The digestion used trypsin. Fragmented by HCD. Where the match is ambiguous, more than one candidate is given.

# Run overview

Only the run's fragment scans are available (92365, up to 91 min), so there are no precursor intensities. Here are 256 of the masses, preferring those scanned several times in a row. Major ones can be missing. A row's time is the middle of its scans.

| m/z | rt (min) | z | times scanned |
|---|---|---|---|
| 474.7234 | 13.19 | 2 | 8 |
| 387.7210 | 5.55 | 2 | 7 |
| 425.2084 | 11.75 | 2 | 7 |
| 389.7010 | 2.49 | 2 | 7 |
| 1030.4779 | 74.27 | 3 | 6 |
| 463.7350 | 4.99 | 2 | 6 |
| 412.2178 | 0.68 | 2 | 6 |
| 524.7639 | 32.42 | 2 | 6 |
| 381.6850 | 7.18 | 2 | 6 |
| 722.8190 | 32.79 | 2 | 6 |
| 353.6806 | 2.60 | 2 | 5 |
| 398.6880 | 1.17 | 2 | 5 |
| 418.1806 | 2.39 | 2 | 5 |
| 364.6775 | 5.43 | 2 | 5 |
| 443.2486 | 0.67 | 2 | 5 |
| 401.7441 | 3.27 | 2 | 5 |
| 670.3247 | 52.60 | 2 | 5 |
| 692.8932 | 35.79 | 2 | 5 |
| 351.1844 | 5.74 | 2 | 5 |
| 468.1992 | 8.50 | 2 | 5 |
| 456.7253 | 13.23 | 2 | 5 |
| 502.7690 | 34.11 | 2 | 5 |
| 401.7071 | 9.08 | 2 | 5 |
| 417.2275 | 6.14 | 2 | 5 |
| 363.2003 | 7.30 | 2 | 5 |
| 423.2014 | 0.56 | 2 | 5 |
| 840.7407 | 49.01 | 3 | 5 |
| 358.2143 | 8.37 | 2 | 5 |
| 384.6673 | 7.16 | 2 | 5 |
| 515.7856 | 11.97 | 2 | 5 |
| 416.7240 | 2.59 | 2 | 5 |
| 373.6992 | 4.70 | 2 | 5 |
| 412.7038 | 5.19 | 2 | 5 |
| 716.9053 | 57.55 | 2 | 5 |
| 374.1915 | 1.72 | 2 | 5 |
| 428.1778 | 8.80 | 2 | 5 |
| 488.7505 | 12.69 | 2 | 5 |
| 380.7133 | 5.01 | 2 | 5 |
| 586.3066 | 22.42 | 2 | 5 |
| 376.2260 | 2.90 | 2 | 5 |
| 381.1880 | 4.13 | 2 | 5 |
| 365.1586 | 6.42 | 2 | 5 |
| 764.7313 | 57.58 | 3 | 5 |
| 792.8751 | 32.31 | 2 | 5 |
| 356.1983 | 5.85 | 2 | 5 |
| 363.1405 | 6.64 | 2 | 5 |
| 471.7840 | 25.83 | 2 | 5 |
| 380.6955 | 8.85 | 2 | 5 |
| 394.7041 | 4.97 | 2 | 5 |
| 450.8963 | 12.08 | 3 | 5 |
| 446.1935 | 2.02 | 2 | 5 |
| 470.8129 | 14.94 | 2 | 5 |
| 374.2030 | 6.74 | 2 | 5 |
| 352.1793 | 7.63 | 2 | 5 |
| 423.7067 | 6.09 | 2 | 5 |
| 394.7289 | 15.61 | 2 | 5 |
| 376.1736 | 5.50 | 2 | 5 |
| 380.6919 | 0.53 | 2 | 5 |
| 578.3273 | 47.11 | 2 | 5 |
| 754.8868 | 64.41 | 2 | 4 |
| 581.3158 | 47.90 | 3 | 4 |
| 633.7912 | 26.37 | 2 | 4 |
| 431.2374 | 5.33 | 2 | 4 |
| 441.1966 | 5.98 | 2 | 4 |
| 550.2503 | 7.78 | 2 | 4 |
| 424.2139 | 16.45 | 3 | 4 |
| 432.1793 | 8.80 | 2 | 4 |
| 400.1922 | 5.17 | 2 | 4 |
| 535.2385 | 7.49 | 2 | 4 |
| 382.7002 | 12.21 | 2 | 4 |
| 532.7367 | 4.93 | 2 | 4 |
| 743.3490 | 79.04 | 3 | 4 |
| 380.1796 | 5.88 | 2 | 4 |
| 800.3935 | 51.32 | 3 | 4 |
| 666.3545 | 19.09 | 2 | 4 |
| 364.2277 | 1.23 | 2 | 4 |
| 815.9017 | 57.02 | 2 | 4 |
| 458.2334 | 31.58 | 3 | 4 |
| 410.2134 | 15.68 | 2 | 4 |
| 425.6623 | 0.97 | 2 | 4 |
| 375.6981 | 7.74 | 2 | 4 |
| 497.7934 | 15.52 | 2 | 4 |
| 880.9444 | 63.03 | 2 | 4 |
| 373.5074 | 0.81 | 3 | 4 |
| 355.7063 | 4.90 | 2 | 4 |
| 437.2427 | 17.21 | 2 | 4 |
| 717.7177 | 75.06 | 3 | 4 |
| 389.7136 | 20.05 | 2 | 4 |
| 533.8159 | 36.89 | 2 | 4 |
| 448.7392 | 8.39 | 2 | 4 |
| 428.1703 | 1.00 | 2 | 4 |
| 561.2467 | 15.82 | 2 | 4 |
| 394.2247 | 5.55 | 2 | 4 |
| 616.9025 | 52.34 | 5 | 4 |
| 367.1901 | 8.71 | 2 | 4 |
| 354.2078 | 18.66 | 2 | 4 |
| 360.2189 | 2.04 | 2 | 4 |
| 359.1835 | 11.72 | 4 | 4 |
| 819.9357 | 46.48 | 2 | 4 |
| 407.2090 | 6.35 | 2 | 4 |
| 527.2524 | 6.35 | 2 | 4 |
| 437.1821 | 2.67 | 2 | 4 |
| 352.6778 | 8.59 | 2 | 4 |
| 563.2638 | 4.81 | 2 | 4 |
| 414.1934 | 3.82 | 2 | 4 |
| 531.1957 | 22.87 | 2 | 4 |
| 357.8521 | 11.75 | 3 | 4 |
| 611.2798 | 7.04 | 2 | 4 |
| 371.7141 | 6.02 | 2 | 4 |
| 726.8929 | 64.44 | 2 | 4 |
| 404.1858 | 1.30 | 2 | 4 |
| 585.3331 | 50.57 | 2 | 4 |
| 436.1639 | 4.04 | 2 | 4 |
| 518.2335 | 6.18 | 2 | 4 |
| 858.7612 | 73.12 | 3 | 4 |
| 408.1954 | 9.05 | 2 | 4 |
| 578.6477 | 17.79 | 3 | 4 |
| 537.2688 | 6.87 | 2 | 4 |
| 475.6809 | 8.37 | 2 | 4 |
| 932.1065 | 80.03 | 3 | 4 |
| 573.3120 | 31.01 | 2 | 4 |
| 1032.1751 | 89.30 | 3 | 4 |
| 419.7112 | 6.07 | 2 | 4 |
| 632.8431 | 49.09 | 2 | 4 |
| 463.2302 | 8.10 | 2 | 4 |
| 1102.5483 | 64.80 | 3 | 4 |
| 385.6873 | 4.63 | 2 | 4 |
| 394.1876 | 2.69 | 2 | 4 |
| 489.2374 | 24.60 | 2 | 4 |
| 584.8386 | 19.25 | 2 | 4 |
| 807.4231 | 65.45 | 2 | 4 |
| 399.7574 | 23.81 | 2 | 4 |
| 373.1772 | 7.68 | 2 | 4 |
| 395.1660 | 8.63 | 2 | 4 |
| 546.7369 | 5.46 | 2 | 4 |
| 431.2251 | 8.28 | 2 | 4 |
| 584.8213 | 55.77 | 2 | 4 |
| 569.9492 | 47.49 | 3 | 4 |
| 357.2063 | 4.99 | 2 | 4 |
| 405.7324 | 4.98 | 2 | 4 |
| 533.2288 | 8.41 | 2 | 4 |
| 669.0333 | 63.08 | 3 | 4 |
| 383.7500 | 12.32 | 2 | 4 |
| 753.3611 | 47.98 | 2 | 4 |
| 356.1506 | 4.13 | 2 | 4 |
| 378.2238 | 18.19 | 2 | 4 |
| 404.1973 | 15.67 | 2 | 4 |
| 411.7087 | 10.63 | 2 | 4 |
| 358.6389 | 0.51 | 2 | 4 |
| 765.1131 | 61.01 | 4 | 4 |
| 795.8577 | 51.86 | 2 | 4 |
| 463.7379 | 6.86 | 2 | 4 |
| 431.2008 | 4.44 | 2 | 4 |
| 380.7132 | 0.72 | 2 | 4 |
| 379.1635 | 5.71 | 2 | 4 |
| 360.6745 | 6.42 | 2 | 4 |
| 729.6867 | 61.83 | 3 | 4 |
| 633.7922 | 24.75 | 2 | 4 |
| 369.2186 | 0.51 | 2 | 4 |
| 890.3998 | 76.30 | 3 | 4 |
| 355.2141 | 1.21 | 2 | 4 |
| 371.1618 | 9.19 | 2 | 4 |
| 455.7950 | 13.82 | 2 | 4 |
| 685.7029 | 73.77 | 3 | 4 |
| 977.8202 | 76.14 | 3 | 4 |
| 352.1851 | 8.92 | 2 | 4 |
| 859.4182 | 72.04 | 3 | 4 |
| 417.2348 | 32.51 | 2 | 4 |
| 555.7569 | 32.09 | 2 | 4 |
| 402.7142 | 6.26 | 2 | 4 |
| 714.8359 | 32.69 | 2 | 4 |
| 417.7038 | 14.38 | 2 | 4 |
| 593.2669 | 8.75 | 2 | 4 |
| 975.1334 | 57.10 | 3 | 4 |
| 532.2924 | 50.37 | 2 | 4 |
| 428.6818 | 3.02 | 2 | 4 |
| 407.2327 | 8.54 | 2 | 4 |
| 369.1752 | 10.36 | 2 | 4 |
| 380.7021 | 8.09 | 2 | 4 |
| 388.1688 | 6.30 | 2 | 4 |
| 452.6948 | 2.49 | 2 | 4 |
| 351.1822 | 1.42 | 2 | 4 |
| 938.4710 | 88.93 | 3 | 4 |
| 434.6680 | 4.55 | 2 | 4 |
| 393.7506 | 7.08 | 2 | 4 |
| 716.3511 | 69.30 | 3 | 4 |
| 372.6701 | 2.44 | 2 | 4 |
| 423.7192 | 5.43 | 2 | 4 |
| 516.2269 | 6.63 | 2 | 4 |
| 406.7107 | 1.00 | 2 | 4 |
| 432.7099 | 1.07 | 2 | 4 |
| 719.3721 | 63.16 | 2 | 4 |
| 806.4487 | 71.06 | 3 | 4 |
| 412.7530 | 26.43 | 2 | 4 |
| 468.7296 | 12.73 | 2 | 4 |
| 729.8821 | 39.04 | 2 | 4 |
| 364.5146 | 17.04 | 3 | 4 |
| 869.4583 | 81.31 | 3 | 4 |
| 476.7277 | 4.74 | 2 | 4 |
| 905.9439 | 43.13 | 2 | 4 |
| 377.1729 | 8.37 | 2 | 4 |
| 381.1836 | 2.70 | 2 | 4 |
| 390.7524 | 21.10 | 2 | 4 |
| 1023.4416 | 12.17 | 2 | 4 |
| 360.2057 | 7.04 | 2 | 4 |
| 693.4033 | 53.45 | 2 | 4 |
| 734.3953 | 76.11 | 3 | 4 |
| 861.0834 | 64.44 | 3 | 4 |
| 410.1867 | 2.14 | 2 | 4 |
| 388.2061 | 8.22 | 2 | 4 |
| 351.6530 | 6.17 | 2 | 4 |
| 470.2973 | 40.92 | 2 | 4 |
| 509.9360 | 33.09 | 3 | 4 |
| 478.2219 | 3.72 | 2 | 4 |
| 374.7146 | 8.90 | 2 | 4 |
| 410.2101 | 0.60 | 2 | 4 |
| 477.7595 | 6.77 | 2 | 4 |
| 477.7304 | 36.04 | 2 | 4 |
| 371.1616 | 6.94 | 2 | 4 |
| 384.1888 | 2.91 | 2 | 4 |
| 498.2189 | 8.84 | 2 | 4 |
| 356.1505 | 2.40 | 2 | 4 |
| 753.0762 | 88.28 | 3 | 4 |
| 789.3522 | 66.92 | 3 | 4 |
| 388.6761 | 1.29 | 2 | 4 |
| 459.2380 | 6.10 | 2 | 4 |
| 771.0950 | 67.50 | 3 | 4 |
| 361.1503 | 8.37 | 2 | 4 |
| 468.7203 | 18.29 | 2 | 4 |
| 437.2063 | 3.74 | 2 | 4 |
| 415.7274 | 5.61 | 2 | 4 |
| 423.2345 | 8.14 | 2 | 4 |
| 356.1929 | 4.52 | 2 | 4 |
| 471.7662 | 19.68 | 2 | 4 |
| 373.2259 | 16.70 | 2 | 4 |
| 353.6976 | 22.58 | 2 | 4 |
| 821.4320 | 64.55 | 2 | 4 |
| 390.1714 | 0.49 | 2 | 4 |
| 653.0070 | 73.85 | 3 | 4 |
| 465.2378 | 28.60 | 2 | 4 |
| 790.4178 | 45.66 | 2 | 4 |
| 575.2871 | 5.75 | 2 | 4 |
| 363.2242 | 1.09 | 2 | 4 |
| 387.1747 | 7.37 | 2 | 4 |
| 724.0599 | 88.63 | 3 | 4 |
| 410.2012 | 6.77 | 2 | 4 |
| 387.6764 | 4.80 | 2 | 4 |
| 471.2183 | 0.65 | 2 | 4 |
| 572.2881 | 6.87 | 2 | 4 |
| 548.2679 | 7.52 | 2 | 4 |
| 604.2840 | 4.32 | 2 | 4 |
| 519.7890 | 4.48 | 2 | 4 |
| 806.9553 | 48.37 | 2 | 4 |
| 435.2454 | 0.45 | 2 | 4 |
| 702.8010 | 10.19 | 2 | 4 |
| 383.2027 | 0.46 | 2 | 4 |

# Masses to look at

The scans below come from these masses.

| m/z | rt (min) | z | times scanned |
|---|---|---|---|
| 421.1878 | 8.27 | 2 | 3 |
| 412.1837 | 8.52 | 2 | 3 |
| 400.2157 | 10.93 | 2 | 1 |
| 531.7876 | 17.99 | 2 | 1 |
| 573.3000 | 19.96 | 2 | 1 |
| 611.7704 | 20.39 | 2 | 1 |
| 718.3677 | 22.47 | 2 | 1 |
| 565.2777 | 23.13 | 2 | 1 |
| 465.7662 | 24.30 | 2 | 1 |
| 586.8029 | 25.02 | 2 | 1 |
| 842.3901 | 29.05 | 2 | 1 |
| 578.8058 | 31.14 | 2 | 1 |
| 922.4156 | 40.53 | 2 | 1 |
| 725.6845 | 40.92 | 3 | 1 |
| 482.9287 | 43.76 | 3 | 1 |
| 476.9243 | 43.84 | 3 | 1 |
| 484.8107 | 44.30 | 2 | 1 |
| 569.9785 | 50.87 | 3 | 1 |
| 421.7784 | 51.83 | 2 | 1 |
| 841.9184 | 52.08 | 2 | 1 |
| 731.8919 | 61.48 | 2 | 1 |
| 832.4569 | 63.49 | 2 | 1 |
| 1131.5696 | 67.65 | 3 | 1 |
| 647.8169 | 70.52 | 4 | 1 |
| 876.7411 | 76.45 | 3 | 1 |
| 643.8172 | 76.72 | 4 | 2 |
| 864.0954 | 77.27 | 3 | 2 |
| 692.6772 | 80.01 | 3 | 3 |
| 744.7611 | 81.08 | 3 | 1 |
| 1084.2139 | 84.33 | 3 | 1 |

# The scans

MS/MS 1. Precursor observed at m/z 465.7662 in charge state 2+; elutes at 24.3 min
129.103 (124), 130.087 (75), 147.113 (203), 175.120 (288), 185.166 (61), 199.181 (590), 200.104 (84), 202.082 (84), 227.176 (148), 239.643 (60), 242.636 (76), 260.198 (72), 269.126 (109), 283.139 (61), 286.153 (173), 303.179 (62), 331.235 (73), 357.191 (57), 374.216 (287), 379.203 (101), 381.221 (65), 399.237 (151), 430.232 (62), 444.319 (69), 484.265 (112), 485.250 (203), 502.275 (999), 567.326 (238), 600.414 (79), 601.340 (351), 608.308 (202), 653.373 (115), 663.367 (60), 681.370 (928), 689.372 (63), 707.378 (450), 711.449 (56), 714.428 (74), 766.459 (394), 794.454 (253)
Possible sequences:
* SDQGVLALK 0.90
Ion assignments: 129.103 (y1-H2O); 130.087 (y1-NH3); 147.113 (y1); 260.198 (y2); 331.235 (y3); 444.319 (y4); 600.414 (y6); 711.449 (y7-NH3)

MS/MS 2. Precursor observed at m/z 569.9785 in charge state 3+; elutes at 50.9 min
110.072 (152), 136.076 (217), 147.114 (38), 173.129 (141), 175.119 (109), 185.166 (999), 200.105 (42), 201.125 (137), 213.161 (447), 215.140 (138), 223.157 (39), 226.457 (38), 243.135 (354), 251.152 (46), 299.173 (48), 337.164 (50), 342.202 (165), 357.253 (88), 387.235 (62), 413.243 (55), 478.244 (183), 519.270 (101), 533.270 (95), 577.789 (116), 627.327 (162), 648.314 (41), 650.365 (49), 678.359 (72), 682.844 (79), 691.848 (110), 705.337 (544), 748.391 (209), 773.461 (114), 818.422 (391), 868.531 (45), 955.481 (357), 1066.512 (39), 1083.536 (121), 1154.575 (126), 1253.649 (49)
Possible sequences:
* LVLEVAQHLGENMVR 0.99
Ion assignments: 110.072 (immonium H); 175.119 (y1); 185.166 (a2); 200.105 (internal AQ); 213.161 (b2); 215.140 (internal LE-CO); 223.157 (internal HL-CO); 243.135 (internal LE); 251.152 (internal HL); 299.173 (internal VAQ); 337.164 (internal AQH); 342.202 (internal VLE); 413.243 (internal LEVA); 478.244 (y8++); 519.270 (y4); 533.270 (y9-H2O++); 577.789 (y10++); 627.327 (y11++); 648.314 (y5); 682.844 (y12-H2O++); 691.848 (y12++); 705.337 (y6); 748.391 (y13++); 818.422 (y7); 955.481 (y8); 1066.512 (y9-NH3); 1083.536 (y9); 1154.575 (y10); 1253.649 (y11)

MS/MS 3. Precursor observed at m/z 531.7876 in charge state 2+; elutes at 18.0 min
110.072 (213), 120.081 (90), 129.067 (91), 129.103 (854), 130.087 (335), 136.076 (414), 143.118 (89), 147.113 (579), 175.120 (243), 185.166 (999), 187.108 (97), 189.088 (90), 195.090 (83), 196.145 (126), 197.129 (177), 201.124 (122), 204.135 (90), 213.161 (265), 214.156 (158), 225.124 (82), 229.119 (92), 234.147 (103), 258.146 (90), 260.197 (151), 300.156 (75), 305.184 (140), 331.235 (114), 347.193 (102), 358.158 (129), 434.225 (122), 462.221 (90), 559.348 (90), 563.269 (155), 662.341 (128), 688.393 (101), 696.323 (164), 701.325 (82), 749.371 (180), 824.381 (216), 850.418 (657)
Possible sequences:
* VITSVEEASK 0.99
Ion assignments: 129.103 (y1-H2O); 130.087 (y1-NH3); 147.113 (y1); 185.166 (a2); 187.108 (internal SV); 189.088 (internal TS); 201.124 (internal VE-CO); 213.161 (b2); 229.119 (internal VE); 234.147 (y2); 305.184 (y3); 434.225 (y4); 563.269 (y5); 662.341 (y6); 749.371 (y7); 850.418 (y8)

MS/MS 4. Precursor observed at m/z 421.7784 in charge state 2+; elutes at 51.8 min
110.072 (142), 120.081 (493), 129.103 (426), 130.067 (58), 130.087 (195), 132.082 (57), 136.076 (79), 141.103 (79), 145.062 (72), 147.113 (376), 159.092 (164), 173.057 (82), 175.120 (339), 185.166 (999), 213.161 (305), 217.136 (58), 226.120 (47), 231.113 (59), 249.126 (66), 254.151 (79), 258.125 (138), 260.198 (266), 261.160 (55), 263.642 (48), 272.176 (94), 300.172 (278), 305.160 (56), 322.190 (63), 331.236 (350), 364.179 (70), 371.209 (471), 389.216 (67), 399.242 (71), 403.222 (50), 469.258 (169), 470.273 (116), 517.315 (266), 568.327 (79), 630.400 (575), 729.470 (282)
Possible sequences:
* IVLWALK 0.95
Ion assignments: 129.103 (y1-H2O); 130.087 (y1-NH3); 147.113 (y1); 159.092 (immonium W); 185.166 (a2); 213.161 (b2); 258.125 (internal WA); 260.198 (y2); 272.176 (internal LW-CO); 300.172 (internal LW); 331.236 (y3); 371.209 (internal LWA); 399.242 (internal VLW); 517.315 (y4); 630.400 (y5); 729.470 (y6)

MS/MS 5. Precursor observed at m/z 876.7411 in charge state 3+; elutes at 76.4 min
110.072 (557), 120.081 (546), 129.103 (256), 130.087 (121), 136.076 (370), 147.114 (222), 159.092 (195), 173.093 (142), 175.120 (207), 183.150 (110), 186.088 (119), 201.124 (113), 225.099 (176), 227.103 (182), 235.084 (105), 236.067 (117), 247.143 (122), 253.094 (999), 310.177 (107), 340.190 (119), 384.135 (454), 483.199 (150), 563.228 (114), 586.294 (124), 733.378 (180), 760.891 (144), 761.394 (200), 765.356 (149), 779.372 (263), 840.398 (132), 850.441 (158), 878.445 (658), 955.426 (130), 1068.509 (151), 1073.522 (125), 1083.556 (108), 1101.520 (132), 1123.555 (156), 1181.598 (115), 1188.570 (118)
Possible sequences:
* DHMVLLEFVTAAGITHGMDELYK and a calcium ion in place of two protons (+37.947 Da), position not fixed by the fragments 0.40
* other 0.60
Ion assignments: 110.072 (immonium H); 120.081 (immonium F); 129.103 (y1-H2O); 130.087 (y1-NH3); 136.076 (immonium Y); 147.114 (y1); 173.093 (internal TA); 201.124 (internal VT); 225.099 (a2); 235.084 (b2-H2O); 247.143 (internal FV); 253.094 (b2); 310.177 (y2); 384.135 (b3); 483.199 (b4); 1073.522 (y19++); 1188.570 (y21++)

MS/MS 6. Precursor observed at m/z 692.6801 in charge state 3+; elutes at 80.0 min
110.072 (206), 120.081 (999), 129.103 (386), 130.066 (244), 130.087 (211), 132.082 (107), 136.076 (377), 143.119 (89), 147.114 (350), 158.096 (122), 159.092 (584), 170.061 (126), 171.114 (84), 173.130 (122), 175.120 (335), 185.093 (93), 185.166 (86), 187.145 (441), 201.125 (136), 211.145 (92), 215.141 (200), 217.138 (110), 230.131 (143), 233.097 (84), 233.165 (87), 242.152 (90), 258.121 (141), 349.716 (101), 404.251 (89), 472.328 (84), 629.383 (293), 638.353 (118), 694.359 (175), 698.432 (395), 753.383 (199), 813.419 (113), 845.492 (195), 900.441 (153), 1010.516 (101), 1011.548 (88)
Possible sequences:
* TISMISIVDDTFDAYGTVK 0.90
Ion assignments: 120.081 (immonium F); 129.103 (y1-H2O); 130.087 (y1-NH3); 136.076 (immonium Y); 147.114 (y1); 173.130 (internal IS-CO); 187.145 (a2); 201.125 (internal IS); 215.141 (b2); 404.251 (y4); 638.353 (y6); 753.383 (y7); 813.419 (y15-H2O++); 845.492 (b8); 900.441 (y8)

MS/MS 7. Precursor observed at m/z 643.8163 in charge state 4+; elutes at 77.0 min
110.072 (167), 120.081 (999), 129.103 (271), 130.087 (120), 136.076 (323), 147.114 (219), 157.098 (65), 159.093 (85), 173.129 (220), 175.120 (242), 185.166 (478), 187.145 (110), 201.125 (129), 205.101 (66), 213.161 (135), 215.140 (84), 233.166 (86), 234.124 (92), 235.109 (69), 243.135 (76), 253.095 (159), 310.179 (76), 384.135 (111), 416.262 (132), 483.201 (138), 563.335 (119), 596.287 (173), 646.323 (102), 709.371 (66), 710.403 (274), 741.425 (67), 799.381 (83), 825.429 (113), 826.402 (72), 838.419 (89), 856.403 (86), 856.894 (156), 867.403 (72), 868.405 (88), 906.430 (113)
Possible sequences:
* DHMVLLEFVT[Dehydrated]AAGITHGMDELYK 0.10
* DHMVLLEFVTAAGIT[Dehydrated]HGMDELYK 0.10
* DHMVLLEFVTAAGITHGMD[Dehydrated]ELYK 0.10
* DHMVLLEFVTAAGITHGMDE[Dehydrated]LYK 0.05
* other 0.65
Ion assignments (best match): 110.072 (immonium H); 120.081 (immonium F); 129.103 (y1-H2O); 130.087 (y1-NH3); 136.076 (immonium Y); 147.114 (y1); 185.166 (internal VL-CO); 187.145 (internal IT-CO); 213.161 (internal VL); 215.140 (internal IT); 243.135 (internal LE); 253.095 (b2); 310.179 (y2); 384.135 (b3); 483.201 (b4); 596.287 (b5); 646.323 (b12-H2O++); 709.371 (b6); 838.419 (b7)

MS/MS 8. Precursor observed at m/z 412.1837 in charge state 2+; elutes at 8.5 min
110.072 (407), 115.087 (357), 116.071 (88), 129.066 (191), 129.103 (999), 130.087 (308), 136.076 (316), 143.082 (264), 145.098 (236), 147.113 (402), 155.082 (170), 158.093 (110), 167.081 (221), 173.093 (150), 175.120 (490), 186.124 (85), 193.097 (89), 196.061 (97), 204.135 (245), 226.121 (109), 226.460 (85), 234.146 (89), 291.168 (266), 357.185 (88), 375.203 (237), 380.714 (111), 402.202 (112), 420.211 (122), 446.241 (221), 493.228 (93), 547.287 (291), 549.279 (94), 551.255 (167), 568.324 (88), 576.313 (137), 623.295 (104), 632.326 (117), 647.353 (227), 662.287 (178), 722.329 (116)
Possible sequences:
* AGGYSS[Dehydrated]DGK 0.10
* AGGYS[Dehydrated]SDGK 0.10
* AGGYSSD[Dehydrated]GK 0.10
* other 0.70
Ion assignments (best match): 129.066 (b2); 129.103 (y1-H2O); 130.087 (y1-NH3); 136.076 (immonium Y); 147.113 (y1); 158.093 (a3); 186.124 (y2-H2O); 204.135 (y2)

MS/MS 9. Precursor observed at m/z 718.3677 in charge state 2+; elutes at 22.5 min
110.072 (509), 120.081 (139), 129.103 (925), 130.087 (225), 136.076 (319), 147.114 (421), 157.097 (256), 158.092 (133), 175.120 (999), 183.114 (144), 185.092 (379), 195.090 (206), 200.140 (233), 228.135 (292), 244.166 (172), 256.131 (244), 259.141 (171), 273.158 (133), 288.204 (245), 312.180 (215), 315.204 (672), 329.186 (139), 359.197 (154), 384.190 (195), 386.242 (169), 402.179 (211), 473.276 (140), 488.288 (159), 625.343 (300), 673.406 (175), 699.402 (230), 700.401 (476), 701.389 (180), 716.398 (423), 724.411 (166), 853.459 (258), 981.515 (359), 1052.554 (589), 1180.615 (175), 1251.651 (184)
Possible sequences:
* SPAQAQEVHAELR 0.99
Ion assignments: 110.072 (immonium H); 157.097 (a2); 158.092 (y1-NH3); 175.120 (y1); 185.092 (b2); 228.135 (a3); 256.131 (b3); 288.204 (y2); 384.190 (b4); 488.288 (y4); 625.343 (y5); 724.411 (y6); 853.459 (y7); 981.515 (y8); 1052.554 (y9); 1180.615 (y10); 1251.651 (y11)

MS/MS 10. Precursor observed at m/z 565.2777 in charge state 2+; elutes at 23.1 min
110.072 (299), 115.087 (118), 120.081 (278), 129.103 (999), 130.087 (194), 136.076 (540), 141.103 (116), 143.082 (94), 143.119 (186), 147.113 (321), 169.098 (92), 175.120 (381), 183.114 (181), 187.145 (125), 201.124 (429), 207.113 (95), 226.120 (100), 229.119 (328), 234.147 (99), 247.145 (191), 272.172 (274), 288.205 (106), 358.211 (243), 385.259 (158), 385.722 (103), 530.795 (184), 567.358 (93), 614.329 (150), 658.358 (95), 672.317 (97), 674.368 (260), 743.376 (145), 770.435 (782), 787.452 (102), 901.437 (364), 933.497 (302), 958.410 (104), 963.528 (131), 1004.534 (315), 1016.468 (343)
Possible sequences:
* IDGTENDIPR 0.99
Ion assignments: 175.120 (y1); 201.124 (a2); 229.119 (b2); 272.172 (y2); 385.259 (y3); 614.329 (y5); 743.376 (y6); 901.437 (y8); 1016.468 (y9)

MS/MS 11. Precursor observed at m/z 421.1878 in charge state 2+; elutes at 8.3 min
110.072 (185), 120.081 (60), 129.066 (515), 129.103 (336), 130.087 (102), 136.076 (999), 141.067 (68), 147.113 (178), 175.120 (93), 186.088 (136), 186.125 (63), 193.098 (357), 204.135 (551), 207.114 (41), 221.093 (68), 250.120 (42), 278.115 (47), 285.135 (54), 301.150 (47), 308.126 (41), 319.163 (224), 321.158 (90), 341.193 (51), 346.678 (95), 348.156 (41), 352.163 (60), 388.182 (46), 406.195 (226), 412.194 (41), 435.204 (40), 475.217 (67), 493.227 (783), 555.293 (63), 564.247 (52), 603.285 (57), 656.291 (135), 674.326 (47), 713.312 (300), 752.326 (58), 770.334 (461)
Possible sequences:
* AGGYSSDGK 0.99
Ion assignments: 129.066 (b2); 129.103 (y1-H2O); 130.087 (y1-NH3); 136.076 (immonium Y); 147.113 (y1); 186.088 (b3); 186.125 (y2-H2O); 193.098 (internal GY-CO); 204.135 (y2); 221.093 (internal GY); 278.115 (internal GGY); 301.150 (y3-H2O); 308.126 (internal GYS); 319.163 (y3); 348.156 (y7-H2O++); 388.182 (y4-H2O); 406.195 (y4); 475.217 (y5-H2O); 493.227 (y5); 656.291 (y6); 713.312 (y7); 752.326 (y8-H2O); 770.334 (y8)

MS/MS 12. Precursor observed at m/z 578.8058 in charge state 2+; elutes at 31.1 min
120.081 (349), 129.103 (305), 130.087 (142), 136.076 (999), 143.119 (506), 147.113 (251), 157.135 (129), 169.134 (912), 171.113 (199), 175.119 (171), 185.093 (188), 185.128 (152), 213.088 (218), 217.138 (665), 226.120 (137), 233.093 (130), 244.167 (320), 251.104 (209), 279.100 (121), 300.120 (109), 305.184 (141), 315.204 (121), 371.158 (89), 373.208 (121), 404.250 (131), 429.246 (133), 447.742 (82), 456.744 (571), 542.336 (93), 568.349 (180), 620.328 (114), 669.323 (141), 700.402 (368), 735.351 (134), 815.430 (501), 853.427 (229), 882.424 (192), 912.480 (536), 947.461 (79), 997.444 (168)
Possible sequences:
* LMPDSALNAPK 0.99
Ion assignments: 129.103 (y1-H2O); 130.087 (y1-NH3); 147.113 (y1); 217.138 (a2); 244.167 (y2); 300.120 (internal PDS); 315.204 (y3); 371.158 (internal PDSA); 429.246 (y4); 447.742 (y9-H2O++); 456.744 (y9++); 542.336 (y5); 700.402 (y7); 815.430 (y8); 912.480 (y9)

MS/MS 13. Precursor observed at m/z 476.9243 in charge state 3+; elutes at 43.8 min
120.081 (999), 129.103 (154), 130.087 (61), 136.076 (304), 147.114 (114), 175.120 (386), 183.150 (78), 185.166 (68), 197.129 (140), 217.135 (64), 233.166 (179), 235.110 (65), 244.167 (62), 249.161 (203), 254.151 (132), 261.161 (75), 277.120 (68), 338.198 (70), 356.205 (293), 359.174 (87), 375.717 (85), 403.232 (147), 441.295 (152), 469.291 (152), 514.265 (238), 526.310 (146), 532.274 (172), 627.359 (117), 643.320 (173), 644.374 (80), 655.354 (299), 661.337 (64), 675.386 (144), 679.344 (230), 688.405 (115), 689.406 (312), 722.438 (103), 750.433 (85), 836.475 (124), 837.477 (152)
Possible sequences:
* RAQLGE[Dehydrated]IFELDR 0.40
* other 0.60
Ion assignments: 120.081 (immonium F); 175.120 (y1); 233.166 (internal IF-CO); 261.161 (internal IF); 277.120 (internal FE); 338.198 (b3-H2O); 356.205 (b3); 375.717 (b7++); 403.232 (y3); 441.295 (a4); 469.291 (b4); 514.265 (y4-H2O); 526.310 (b5); 532.274 (y4); 661.337 (y5-H2O); 679.344 (y5); 722.438 (a7); 750.433 (b7)

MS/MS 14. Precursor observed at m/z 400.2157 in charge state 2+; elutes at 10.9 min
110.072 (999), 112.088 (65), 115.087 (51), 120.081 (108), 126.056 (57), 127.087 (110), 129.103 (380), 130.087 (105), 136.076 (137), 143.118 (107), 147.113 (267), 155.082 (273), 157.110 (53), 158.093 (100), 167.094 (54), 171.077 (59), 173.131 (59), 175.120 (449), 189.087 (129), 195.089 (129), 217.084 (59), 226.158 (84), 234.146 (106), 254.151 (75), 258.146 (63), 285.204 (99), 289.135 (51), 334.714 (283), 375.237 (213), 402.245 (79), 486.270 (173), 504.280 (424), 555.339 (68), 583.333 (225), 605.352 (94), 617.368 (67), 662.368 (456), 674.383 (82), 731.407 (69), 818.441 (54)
Possible sequences:
* HGSLVMR 0.90
Ion assignments: 110.072 (immonium H); 112.088 (immonium R-NH3); 157.110 (y1-H2O); 158.093 (y1-NH3); 167.094 (a2); 175.120 (y1); 195.089 (b2); 258.146 (internal GSL); 289.135 (y2-NH3); 605.352 (y5); 662.368 (y6)
Probable second peptide in the scan: RKPSGGIESLR (3+), giving 285.204 (b2); 375.237 (y3); 504.280 (y4); 583.333 (b6); 674.383 (y6); 731.407 (y7); 818.441 (y8)

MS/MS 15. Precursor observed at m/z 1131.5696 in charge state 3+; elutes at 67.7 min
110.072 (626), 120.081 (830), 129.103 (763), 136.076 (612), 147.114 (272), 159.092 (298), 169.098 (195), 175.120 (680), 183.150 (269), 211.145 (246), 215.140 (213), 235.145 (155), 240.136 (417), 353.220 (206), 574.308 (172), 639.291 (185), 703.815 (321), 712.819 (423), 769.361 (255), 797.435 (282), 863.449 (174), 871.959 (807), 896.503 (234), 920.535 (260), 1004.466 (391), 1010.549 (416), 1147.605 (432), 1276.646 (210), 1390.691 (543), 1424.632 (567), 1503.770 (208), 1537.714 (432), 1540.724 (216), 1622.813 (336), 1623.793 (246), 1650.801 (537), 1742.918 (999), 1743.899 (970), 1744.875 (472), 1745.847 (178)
Possible sequences:
* WRYPTANDFGSEIIPAAINEHNVQAYIFR 0.90
Ion assignments: 110.072 (immonium H); 120.081 (immonium F); 136.076 (immonium Y); 159.092 (immonium W); 169.098 (internal PA); 175.120 (y1); 183.150 (internal IP-CO); 211.145 (internal IP); 240.136 (internal PAA); 353.220 (internal IPAA); 574.308 (y9++); 639.291 (b11-H2O++); 703.815 (b12-H2O++); 712.819 (b12++); 769.361 (b13++); 797.435 (y6); 863.449 (y15-NH3++); 871.959 (y15++); 896.503 (y7); 1004.466 (b8); 1010.549 (y8); 1147.605 (y9); 1276.646 (y10); 1390.691 (y11); 1424.632 (b12); 1503.770 (y12); 1537.714 (b13); 1622.813 (a14); 1650.801 (b14); 1742.918 (y15)

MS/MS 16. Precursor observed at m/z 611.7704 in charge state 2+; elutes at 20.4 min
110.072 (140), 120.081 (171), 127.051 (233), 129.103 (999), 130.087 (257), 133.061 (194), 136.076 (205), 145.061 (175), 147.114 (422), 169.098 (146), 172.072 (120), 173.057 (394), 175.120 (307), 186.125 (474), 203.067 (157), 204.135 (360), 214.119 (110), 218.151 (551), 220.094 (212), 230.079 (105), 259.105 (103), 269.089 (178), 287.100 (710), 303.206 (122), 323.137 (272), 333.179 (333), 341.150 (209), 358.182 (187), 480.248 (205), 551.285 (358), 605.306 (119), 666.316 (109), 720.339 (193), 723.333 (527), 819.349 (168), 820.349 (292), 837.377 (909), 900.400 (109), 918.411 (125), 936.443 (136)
Possible sequences:
* GDNVNGDAFDAK 0.99
Ion assignments: 120.081 (immonium F); 129.103 (y1-H2O); 130.087 (y1-NH3); 145.061 (a2); 147.114 (y1); 172.072 (internal NG); 173.057 (b2); 186.125 (internal NV-CO); 214.119 (internal NV); 218.151 (y2); 230.079 (internal DN); 259.105 (a3); 269.089 (b3-H2O); 287.100 (b3); 333.179 (y3); 480.248 (y4); 551.285 (y5); 666.316 (y6); 723.333 (y7); 820.349 (y8-NH3); 837.377 (y8); 936.443 (y9)

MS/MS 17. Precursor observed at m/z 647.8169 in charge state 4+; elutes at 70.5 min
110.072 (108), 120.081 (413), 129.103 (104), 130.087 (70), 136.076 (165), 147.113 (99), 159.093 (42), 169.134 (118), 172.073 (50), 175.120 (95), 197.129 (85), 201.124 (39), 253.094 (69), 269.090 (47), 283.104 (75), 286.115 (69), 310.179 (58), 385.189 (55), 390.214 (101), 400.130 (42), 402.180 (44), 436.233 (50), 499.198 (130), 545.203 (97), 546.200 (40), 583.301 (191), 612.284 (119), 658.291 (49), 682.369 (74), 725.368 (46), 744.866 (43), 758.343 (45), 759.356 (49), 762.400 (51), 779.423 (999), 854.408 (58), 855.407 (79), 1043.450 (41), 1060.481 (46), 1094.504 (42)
Possible sequences:
* DHM[Oxidation]VLLEFVTAAGIT[Dehydrated]HGMDELYK 0.15
* DHM[Oxidation]VLLEFVT[Dehydrated]AAGITHGMDELYK 0.15
* other 0.70
Ion assignments (best match): 110.072 (immonium H); 120.081 (immonium F); 129.103 (y1-H2O); 130.087 (y1-NH3); 136.076 (immonium Y); 147.113 (y1); 253.094 (b2); 310.179 (y2); 400.130 (b3); 499.198 (b4); 612.284 (b5); 725.368 (b6); 744.866 (y14++); 854.408 (b7)

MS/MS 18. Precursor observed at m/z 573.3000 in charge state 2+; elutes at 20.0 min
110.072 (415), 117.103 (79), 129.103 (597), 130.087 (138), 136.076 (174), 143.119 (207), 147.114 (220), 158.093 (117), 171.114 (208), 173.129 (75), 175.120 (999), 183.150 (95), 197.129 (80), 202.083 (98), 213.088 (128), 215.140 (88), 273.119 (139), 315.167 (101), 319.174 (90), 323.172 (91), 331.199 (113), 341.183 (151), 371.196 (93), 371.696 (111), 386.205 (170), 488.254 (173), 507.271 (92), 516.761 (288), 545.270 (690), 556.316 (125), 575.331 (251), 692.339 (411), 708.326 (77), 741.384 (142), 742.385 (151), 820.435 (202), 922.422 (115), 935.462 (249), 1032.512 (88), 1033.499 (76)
Possible sequences:
* LPDKFPEGSR 0.99
Ion assignments: 158.093 (y1-NH3); 175.120 (y1); 183.150 (a2); 213.088 (internal PD); 319.174 (y3); 341.183 (b6-NH3++); 488.254 (internal PDKF); 516.761 (y9++); 545.270 (y5); 692.339 (y6); 820.435 (y7); 935.462 (y8); 1032.512 (y9)

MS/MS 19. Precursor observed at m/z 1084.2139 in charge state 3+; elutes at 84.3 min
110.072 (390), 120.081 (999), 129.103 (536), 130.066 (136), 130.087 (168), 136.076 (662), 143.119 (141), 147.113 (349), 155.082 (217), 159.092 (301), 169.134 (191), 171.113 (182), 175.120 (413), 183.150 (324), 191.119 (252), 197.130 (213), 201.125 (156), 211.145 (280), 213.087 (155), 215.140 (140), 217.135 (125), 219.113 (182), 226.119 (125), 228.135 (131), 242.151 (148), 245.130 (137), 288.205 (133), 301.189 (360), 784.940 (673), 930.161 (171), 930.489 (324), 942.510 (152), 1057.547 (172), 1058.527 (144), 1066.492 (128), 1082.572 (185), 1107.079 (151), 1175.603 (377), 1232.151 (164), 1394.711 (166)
Possible sequences:
* AFEDPDIIHVDDTVDPVRDLEIISEELR 0.90
Ion assignments: 110.072 (immonium H); 120.081 (immonium F); 169.134 (internal PV-CO); 175.120 (y1); 191.119 (a2); 197.130 (internal PV); 201.125 (internal TV); 213.087 (internal DP); 219.113 (b2); 288.205 (y2); 784.940 (y13++); 942.510 (y16++); 1057.547 (y18++); 1066.492 (b19-H2O++); 1107.079 (y19++); 1175.603 (y20++); 1232.151 (y21++); 1394.711 (y24++)

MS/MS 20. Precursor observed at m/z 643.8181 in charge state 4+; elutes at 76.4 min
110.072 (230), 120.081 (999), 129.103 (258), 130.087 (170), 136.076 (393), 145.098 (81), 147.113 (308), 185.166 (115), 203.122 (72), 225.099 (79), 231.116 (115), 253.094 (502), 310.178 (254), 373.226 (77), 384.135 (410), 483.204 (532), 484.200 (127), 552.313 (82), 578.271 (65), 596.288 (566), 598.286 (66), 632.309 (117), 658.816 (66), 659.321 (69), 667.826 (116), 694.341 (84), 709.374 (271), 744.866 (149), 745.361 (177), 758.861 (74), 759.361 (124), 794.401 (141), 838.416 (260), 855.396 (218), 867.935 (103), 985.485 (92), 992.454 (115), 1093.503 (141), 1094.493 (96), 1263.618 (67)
Possible sequences:
* DHMVLLEFVT[Dehydrated]AAGITHGMDELYK 0.70
* other 0.30
Ion assignments: 110.072 (immonium H); 120.081 (immonium F); 129.103 (y1-H2O); 130.087 (y1-NH3); 136.076 (immonium Y); 147.113 (y1); 203.122 (internal MV-CO); 225.099 (a2); 231.116 (internal MV); 253.094 (b2); 310.178 (y2); 384.135 (b3); 483.204 (b4); 596.288 (b5); 632.309 (y11++); 658.816 (y12-H2O++); 659.321 (y12-H2O++ iso1); 667.826 (y12++); 694.341 (y13-H2O++); 709.374 (b6); 744.866 (y14++); 745.361 (y14++ iso1); 794.401 (y15++); 838.416 (b7); 855.396 (y7); 867.935 (y16++); 985.485 (b8); 992.454 (y8); 1093.503 (y9); 1263.618 (y11)

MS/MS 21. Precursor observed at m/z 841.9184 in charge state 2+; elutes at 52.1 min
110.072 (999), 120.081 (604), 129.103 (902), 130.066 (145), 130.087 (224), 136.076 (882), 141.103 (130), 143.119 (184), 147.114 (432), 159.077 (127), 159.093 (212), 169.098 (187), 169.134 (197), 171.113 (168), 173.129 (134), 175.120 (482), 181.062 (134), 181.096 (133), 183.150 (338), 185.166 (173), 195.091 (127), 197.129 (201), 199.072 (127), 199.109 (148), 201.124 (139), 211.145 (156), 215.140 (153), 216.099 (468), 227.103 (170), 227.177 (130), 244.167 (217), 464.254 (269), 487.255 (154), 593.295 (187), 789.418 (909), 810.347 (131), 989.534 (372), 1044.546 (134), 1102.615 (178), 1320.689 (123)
Possible sequences:
* SQSDYISIPVEGPYK 0.99
Ion assignments: 129.103 (y1-H2O); 130.087 (y1-NH3); 136.076 (immonium Y); 147.114 (y1); 199.072 (b2-NH3); 216.099 (b2); 464.254 (y4); 593.295 (y5); 789.418 (y7); 989.534 (y9); 1102.615 (y10)

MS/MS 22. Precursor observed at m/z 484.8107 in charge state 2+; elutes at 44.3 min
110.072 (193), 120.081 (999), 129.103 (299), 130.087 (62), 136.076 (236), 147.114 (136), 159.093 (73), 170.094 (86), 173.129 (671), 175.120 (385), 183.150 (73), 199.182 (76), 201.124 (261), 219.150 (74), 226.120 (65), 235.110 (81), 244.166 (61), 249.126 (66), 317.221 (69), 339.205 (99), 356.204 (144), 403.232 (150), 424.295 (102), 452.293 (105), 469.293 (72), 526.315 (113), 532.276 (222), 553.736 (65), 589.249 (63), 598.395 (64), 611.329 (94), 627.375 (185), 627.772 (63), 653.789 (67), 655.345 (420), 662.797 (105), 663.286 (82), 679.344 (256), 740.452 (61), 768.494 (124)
Possible sequences:
* SIIGPALIGK 0.65
* other 0.35
Ion assignments: 129.103 (y1-H2O); 130.087 (y1-NH3); 147.114 (y1); 173.129 (a2); 201.124 (b2); 226.120 (internal GPA); 317.221 (y3); 339.205 (internal IGPA); 452.293 (internal PALIG); 598.395 (y6); 768.494 (y8)

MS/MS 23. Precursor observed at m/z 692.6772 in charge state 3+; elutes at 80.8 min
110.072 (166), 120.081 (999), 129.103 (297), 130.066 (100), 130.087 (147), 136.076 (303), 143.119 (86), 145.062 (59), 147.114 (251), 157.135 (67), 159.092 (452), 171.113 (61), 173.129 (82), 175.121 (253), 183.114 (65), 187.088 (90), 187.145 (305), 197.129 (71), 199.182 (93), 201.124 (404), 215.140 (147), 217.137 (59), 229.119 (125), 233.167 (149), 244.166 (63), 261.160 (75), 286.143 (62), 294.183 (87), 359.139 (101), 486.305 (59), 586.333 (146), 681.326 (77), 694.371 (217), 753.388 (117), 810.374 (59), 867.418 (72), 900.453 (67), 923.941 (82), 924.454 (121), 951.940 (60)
The same precursor as scan 6. Shared peaks include that scan's b2, y1, y7 and y8.
Possible sequences:
* TISMISIVDDTFDAYGTVK 0.60
* other 0.40
Ion assignments: 120.081 (immonium F); 129.103 (y1-H2O); 130.087 (y1-NH3); 136.076 (immonium Y); 147.114 (y1); 187.145 (a2); 197.129 (b2-H2O); 215.140 (b2); 753.388 (y7); 900.453 (y8)

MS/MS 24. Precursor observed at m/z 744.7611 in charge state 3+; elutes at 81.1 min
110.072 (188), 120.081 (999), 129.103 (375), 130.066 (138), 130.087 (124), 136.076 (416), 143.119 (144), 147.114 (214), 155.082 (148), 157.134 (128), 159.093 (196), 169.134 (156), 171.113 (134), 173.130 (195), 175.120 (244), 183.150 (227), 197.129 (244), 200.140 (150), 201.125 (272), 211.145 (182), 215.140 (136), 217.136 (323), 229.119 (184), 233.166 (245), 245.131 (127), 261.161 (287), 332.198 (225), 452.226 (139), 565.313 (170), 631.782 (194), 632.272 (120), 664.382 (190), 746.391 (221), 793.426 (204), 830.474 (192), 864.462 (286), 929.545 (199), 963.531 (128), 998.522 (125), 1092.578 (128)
Possible sequences:
* LFAVGTASSLVGTVVTNAVLNAK 0.60
* other 0.40
Ion assignments: 120.081 (immonium F); 129.103 (y1-H2O); 130.087 (y1-NH3); 147.114 (y1); 200.140 (y2-H2O); 201.125 (y2-NH3); 233.166 (a2); 261.161 (b2); 332.198 (b3); 830.474 (y8); 929.545 (y9)
Probable second peptide in the scan: LAQLFDQAGVVEVAEVIYNR (3+), giving 175.120 (y1); 452.226 (y3); 565.313 (y4); 664.382 (y5); 793.426 (y6); 864.462 (y7); 963.531 (y8); 1092.578 (y9)

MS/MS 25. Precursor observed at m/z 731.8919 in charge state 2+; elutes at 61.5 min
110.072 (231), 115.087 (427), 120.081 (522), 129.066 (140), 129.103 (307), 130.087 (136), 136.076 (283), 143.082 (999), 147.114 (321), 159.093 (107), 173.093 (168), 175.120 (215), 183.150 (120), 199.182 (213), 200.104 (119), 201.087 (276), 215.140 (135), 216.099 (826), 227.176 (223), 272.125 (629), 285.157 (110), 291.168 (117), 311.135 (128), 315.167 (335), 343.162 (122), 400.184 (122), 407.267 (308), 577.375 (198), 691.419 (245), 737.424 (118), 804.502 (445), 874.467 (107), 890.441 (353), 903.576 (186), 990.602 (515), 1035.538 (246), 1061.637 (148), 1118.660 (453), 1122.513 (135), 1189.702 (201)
Possible sequences:
* TNVLGTMNMLGLAK 0.90
Ion assignments: 129.103 (y1-H2O); 130.087 (y1-NH3); 147.114 (y1); 216.099 (b2); 315.167 (b3); 1035.538 (y10)
Probable second peptide in the scan: AAEAGASVLNGLFLK (2+), giving 143.082 (b2); 272.125 (b3); 343.162 (b4); 400.184 (b5); 407.267 (y3); 577.375 (y5); 804.502 (y7); 990.602 (y9); 1061.637 (y10); 1118.660 (y11); 1189.702 (y12)

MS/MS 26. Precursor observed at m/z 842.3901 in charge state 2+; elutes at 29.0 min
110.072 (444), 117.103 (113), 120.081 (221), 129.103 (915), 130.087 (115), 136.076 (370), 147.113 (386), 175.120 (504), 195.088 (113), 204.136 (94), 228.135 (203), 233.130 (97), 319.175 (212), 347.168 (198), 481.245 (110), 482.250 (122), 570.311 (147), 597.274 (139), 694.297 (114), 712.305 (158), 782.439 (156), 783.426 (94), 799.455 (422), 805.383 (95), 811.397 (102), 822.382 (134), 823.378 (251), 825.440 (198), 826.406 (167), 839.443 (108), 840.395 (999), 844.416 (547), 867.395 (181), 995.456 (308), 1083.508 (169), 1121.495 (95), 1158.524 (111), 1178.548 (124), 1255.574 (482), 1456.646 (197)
Possible sequences:
* VQGGSPYGAGTFAGDGSR 0.90
Ion assignments: 120.081 (immonium F); 136.076 (immonium Y); 175.120 (y1); 228.135 (b2); 319.175 (y3); 867.395 (y9); 995.456 (y11); 1158.524 (y12); 1255.574 (y13); 1456.646 (y16)

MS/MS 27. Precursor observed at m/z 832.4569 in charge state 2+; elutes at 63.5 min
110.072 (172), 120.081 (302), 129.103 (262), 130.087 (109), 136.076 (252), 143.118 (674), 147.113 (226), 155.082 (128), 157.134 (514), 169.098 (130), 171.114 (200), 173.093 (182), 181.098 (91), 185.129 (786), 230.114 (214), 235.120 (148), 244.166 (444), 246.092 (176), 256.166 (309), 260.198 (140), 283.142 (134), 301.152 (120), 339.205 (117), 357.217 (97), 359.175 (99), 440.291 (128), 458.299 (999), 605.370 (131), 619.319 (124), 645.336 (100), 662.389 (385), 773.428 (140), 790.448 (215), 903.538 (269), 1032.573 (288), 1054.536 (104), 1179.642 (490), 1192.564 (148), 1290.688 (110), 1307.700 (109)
Possible sequences: unknown

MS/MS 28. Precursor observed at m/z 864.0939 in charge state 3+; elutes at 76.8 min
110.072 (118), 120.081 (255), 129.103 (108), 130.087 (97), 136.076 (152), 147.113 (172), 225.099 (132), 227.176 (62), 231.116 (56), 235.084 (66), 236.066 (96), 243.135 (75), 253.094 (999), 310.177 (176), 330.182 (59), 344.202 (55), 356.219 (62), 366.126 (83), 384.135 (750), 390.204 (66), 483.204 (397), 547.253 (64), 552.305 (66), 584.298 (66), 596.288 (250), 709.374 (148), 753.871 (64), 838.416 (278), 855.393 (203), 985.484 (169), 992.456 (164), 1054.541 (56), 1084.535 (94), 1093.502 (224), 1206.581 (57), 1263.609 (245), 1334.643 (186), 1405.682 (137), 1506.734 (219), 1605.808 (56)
Possible sequences:
* DHMVLLEFVTAAGITHGMDELYK 0.99
Ion assignments: 110.072 (immonium H); 120.081 (immonium F); 129.103 (y1-H2O); 130.087 (y1-NH3); 136.076 (immonium Y); 147.113 (y1); 225.099 (a2); 227.176 (internal LL); 231.116 (internal MV); 235.084 (b2-H2O); 243.135 (internal LE); 253.094 (b2); 310.177 (y2); 344.202 (internal MVL); 356.219 (internal LLE); 366.126 (b3-H2O); 384.135 (b3); 390.204 (internal LEF); 483.204 (b4); 547.253 (y9++); 552.305 (y4); 584.298 (b10-H2O++); 596.288 (b5); 709.374 (b6); 753.871 (y14++); 838.416 (b7); 855.393 (y7); 985.484 (b8); 992.456 (y8); 1054.541 (y19++); 1093.502 (y9); 1206.581 (y10); 1263.609 (y11); 1334.643 (y12); 1405.682 (y13); 1506.734 (y14); 1605.808 (y15)

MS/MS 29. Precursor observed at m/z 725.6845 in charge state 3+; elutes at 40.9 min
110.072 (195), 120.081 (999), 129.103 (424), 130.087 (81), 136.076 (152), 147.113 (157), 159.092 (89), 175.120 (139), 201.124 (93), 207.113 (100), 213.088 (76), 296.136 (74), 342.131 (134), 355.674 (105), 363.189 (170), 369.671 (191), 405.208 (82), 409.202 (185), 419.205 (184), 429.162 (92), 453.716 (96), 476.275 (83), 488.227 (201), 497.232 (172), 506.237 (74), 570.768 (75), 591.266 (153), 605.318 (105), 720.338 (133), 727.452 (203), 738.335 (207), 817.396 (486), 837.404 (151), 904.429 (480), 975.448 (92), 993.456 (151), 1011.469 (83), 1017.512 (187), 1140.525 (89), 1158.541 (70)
Possible sequences:
* GTHSHAFVSSFLSPDEITDK 0.99
Ion assignments: 110.072 (immonium H); 120.081 (immonium F); 129.103 (y1-H2O); 130.087 (y1-NH3); 147.113 (y1); 201.124 (internal LS); 213.088 (internal PD); 296.136 (b3); 342.131 (internal PDE); 363.189 (y3); 369.671 (b7++); 409.202 (y7++); 419.205 (b8++); 429.162 (internal SPDE); 453.716 (b9-H2O++); 476.275 (y4); 497.232 (b10-H2O++); 506.237 (b10++); 570.768 (b11-H2O++); 591.266 (b6); 605.318 (y5); 720.338 (y6); 738.335 (b7); 817.396 (y7); 837.404 (b8); 904.429 (y8); 993.456 (b10-H2O); 1011.469 (b10); 1017.512 (y9); 1140.525 (b11-H2O); 1158.541 (b11)

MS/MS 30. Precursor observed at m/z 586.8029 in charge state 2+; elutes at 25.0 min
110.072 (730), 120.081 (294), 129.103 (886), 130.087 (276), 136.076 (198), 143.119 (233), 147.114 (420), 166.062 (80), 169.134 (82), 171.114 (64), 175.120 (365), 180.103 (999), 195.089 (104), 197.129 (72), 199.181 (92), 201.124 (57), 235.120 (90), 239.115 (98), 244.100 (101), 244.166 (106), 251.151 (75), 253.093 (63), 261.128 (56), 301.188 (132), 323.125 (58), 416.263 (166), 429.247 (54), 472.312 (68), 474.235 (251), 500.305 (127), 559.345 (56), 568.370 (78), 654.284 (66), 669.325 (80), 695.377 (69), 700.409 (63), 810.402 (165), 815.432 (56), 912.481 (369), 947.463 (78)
Relative to scan 12, this peptide measures about 15.99 Da heavier. Recurring here: scan 12's y1, y2, y4, y7, y8 and y9.
Possible sequences:
* LM[Oxidation]PDSALNAPK 0.99
Ion assignments: 129.103 (y1-H2O); 130.087 (y1-NH3); 147.114 (y1); 197.129 (b2-CH4SO); 244.166 (y2); 261.128 (b2); 429.247 (y4); 700.409 (y7); 815.432 (y8); 912.481 (y9)

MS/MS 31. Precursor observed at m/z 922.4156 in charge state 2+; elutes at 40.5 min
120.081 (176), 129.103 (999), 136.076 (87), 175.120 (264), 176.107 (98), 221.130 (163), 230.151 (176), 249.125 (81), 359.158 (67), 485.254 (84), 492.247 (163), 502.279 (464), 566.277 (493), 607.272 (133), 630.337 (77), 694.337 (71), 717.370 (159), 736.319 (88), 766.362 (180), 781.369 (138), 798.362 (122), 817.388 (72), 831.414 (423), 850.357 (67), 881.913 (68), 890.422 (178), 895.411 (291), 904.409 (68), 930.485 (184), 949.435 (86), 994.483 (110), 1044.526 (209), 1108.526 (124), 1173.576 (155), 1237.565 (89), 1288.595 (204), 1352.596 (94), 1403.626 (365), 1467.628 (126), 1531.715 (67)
Possible sequences:
* FTKDDENVNSQPFM[Oxidation]R 0.90
* FTKDDENVNSQP[Oxidation]FMR 0.05
Ion assignments (best match): 120.081 (immonium F); 175.120 (y1); 221.130 (a2); 249.125 (b2); 359.158 (internal KDD); 492.247 (b4); 502.279 (y4-CH4SO); 566.277 (y4); 607.272 (b5); 630.337 (y5-CH4SO); 694.337 (y5); 717.370 (y6-CH4SO); 736.319 (b6); 766.362 (y13-CH4SO++); 781.369 (y6); 798.362 (y13++); 831.414 (y7-CH4SO); 850.357 (b7); 890.422 (precursor-CH4SO++); 895.411 (y7); 930.485 (y8-CH4SO); 949.435 (b8); 994.483 (y8); 1044.526 (y9-CH4SO); 1108.526 (y9); 1173.576 (y10-CH4SO); 1237.565 (y10); 1288.595 (y11-CH4SO); 1352.596 (y11); 1403.626 (y12-CH4SO); 1467.628 (y12); 1531.715 (y13-CH4SO)

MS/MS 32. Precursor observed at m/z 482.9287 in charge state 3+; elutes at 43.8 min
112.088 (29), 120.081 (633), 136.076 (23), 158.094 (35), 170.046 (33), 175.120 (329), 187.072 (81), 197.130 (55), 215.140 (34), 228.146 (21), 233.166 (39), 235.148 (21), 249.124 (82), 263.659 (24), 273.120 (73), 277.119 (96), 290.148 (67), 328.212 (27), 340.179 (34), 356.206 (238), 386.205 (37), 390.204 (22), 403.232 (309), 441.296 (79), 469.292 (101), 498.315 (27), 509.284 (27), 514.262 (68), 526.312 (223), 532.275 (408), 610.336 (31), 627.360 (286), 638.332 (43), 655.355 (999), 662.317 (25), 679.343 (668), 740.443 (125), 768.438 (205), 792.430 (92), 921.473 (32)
Possible sequences:
* RAQLGEIFELDR 0.99
Ion assignments: 112.088 (immonium R-NH3); 120.081 (immonium F); 158.094 (y1-NH3); 175.120 (y1); 187.072 (internal GE); 228.146 (b2); 235.148 (b4++); 249.124 (internal FE-CO); 263.659 (b5++); 273.120 (y2-NH3); 277.119 (internal FE); 290.148 (y2); 328.212 (a3); 340.179 (y5++); 356.206 (b3); 386.205 (y3-NH3); 390.204 (internal EIF); 403.232 (y3); 441.296 (a4); 469.292 (b4); 498.315 (a5); 509.284 (b5-NH3); 514.262 (y4-H2O); 526.312 (b5); 532.275 (y4); 627.360 (a6); 638.332 (b6-NH3); 655.355 (b6); 662.317 (y5-NH3); 679.343 (y5); 740.443 (a7); 768.438 (b7); 792.430 (y6); 921.473 (y7)

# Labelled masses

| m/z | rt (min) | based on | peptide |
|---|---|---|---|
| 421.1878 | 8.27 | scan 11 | AGGYSSDGK |
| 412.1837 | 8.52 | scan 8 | AGGYSS[Dehydrated]DGK (only a guess) |
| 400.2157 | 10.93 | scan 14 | HGSLVMR |
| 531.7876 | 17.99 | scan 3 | VITSVEEASK |
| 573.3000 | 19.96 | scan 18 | LPDKFPEGSR |
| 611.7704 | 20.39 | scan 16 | GDNVNGDAFDAK |
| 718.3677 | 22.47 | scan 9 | SPAQAQEVHAELR |
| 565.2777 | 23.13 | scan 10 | IDGTENDIPR |
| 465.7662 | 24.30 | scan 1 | SDQGVLALK |
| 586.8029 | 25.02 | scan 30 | LM[Oxidation]PDSALNAPK |
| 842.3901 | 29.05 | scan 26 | VQGGSPYGAGTFAGDGSR |
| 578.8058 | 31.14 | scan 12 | LMPDSALNAPK |
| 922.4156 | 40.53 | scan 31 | FTKDDENVNSQPFM[Oxidation]R (site uncertain) |
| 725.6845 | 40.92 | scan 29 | GTHSHAFVSSFLSPDEITDK |
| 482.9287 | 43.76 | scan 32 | RAQLGEIFELDR |
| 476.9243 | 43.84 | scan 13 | RAQLGE[Dehydrated]IFELDR (only a guess) |
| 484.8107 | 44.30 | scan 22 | SIIGPALIGK (uncertain) |
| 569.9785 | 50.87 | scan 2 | LVLEVAQHLGENMVR |
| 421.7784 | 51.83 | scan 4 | IVLWALK |
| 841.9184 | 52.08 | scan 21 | SQSDYISIPVEGPYK |
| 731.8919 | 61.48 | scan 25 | TNVLGTMNMLGLAK |
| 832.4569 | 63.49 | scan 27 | unlabelled |
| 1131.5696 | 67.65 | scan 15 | WRYPTANDFGSEIIPAAINEHNVQAYIFR |
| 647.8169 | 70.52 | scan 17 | DHM[Oxidation]VLLEFVTAAGIT[Dehydrated]HGMDELYK (only a guess) |
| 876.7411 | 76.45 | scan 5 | DHMVLLEFVTAAGITHGMDELYK with a calcium ion in place of two protons (+37.947 Da) (unlocalised) (only a guess) |
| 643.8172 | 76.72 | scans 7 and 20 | DHMVLLEFVT[Dehydrated]AAGITHGMDELYK (uncertain) |
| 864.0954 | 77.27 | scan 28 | DHMVLLEFVTAAGITHGMDELYK |
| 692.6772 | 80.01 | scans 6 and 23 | TISMISIVDDTFDAYGTVK |
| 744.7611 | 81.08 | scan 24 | LFAVGTASSLVGTVVTNAVLNAK (uncertain) |
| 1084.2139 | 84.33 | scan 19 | AFEDPDIIHVDDTVDPVRDLEIISEELR |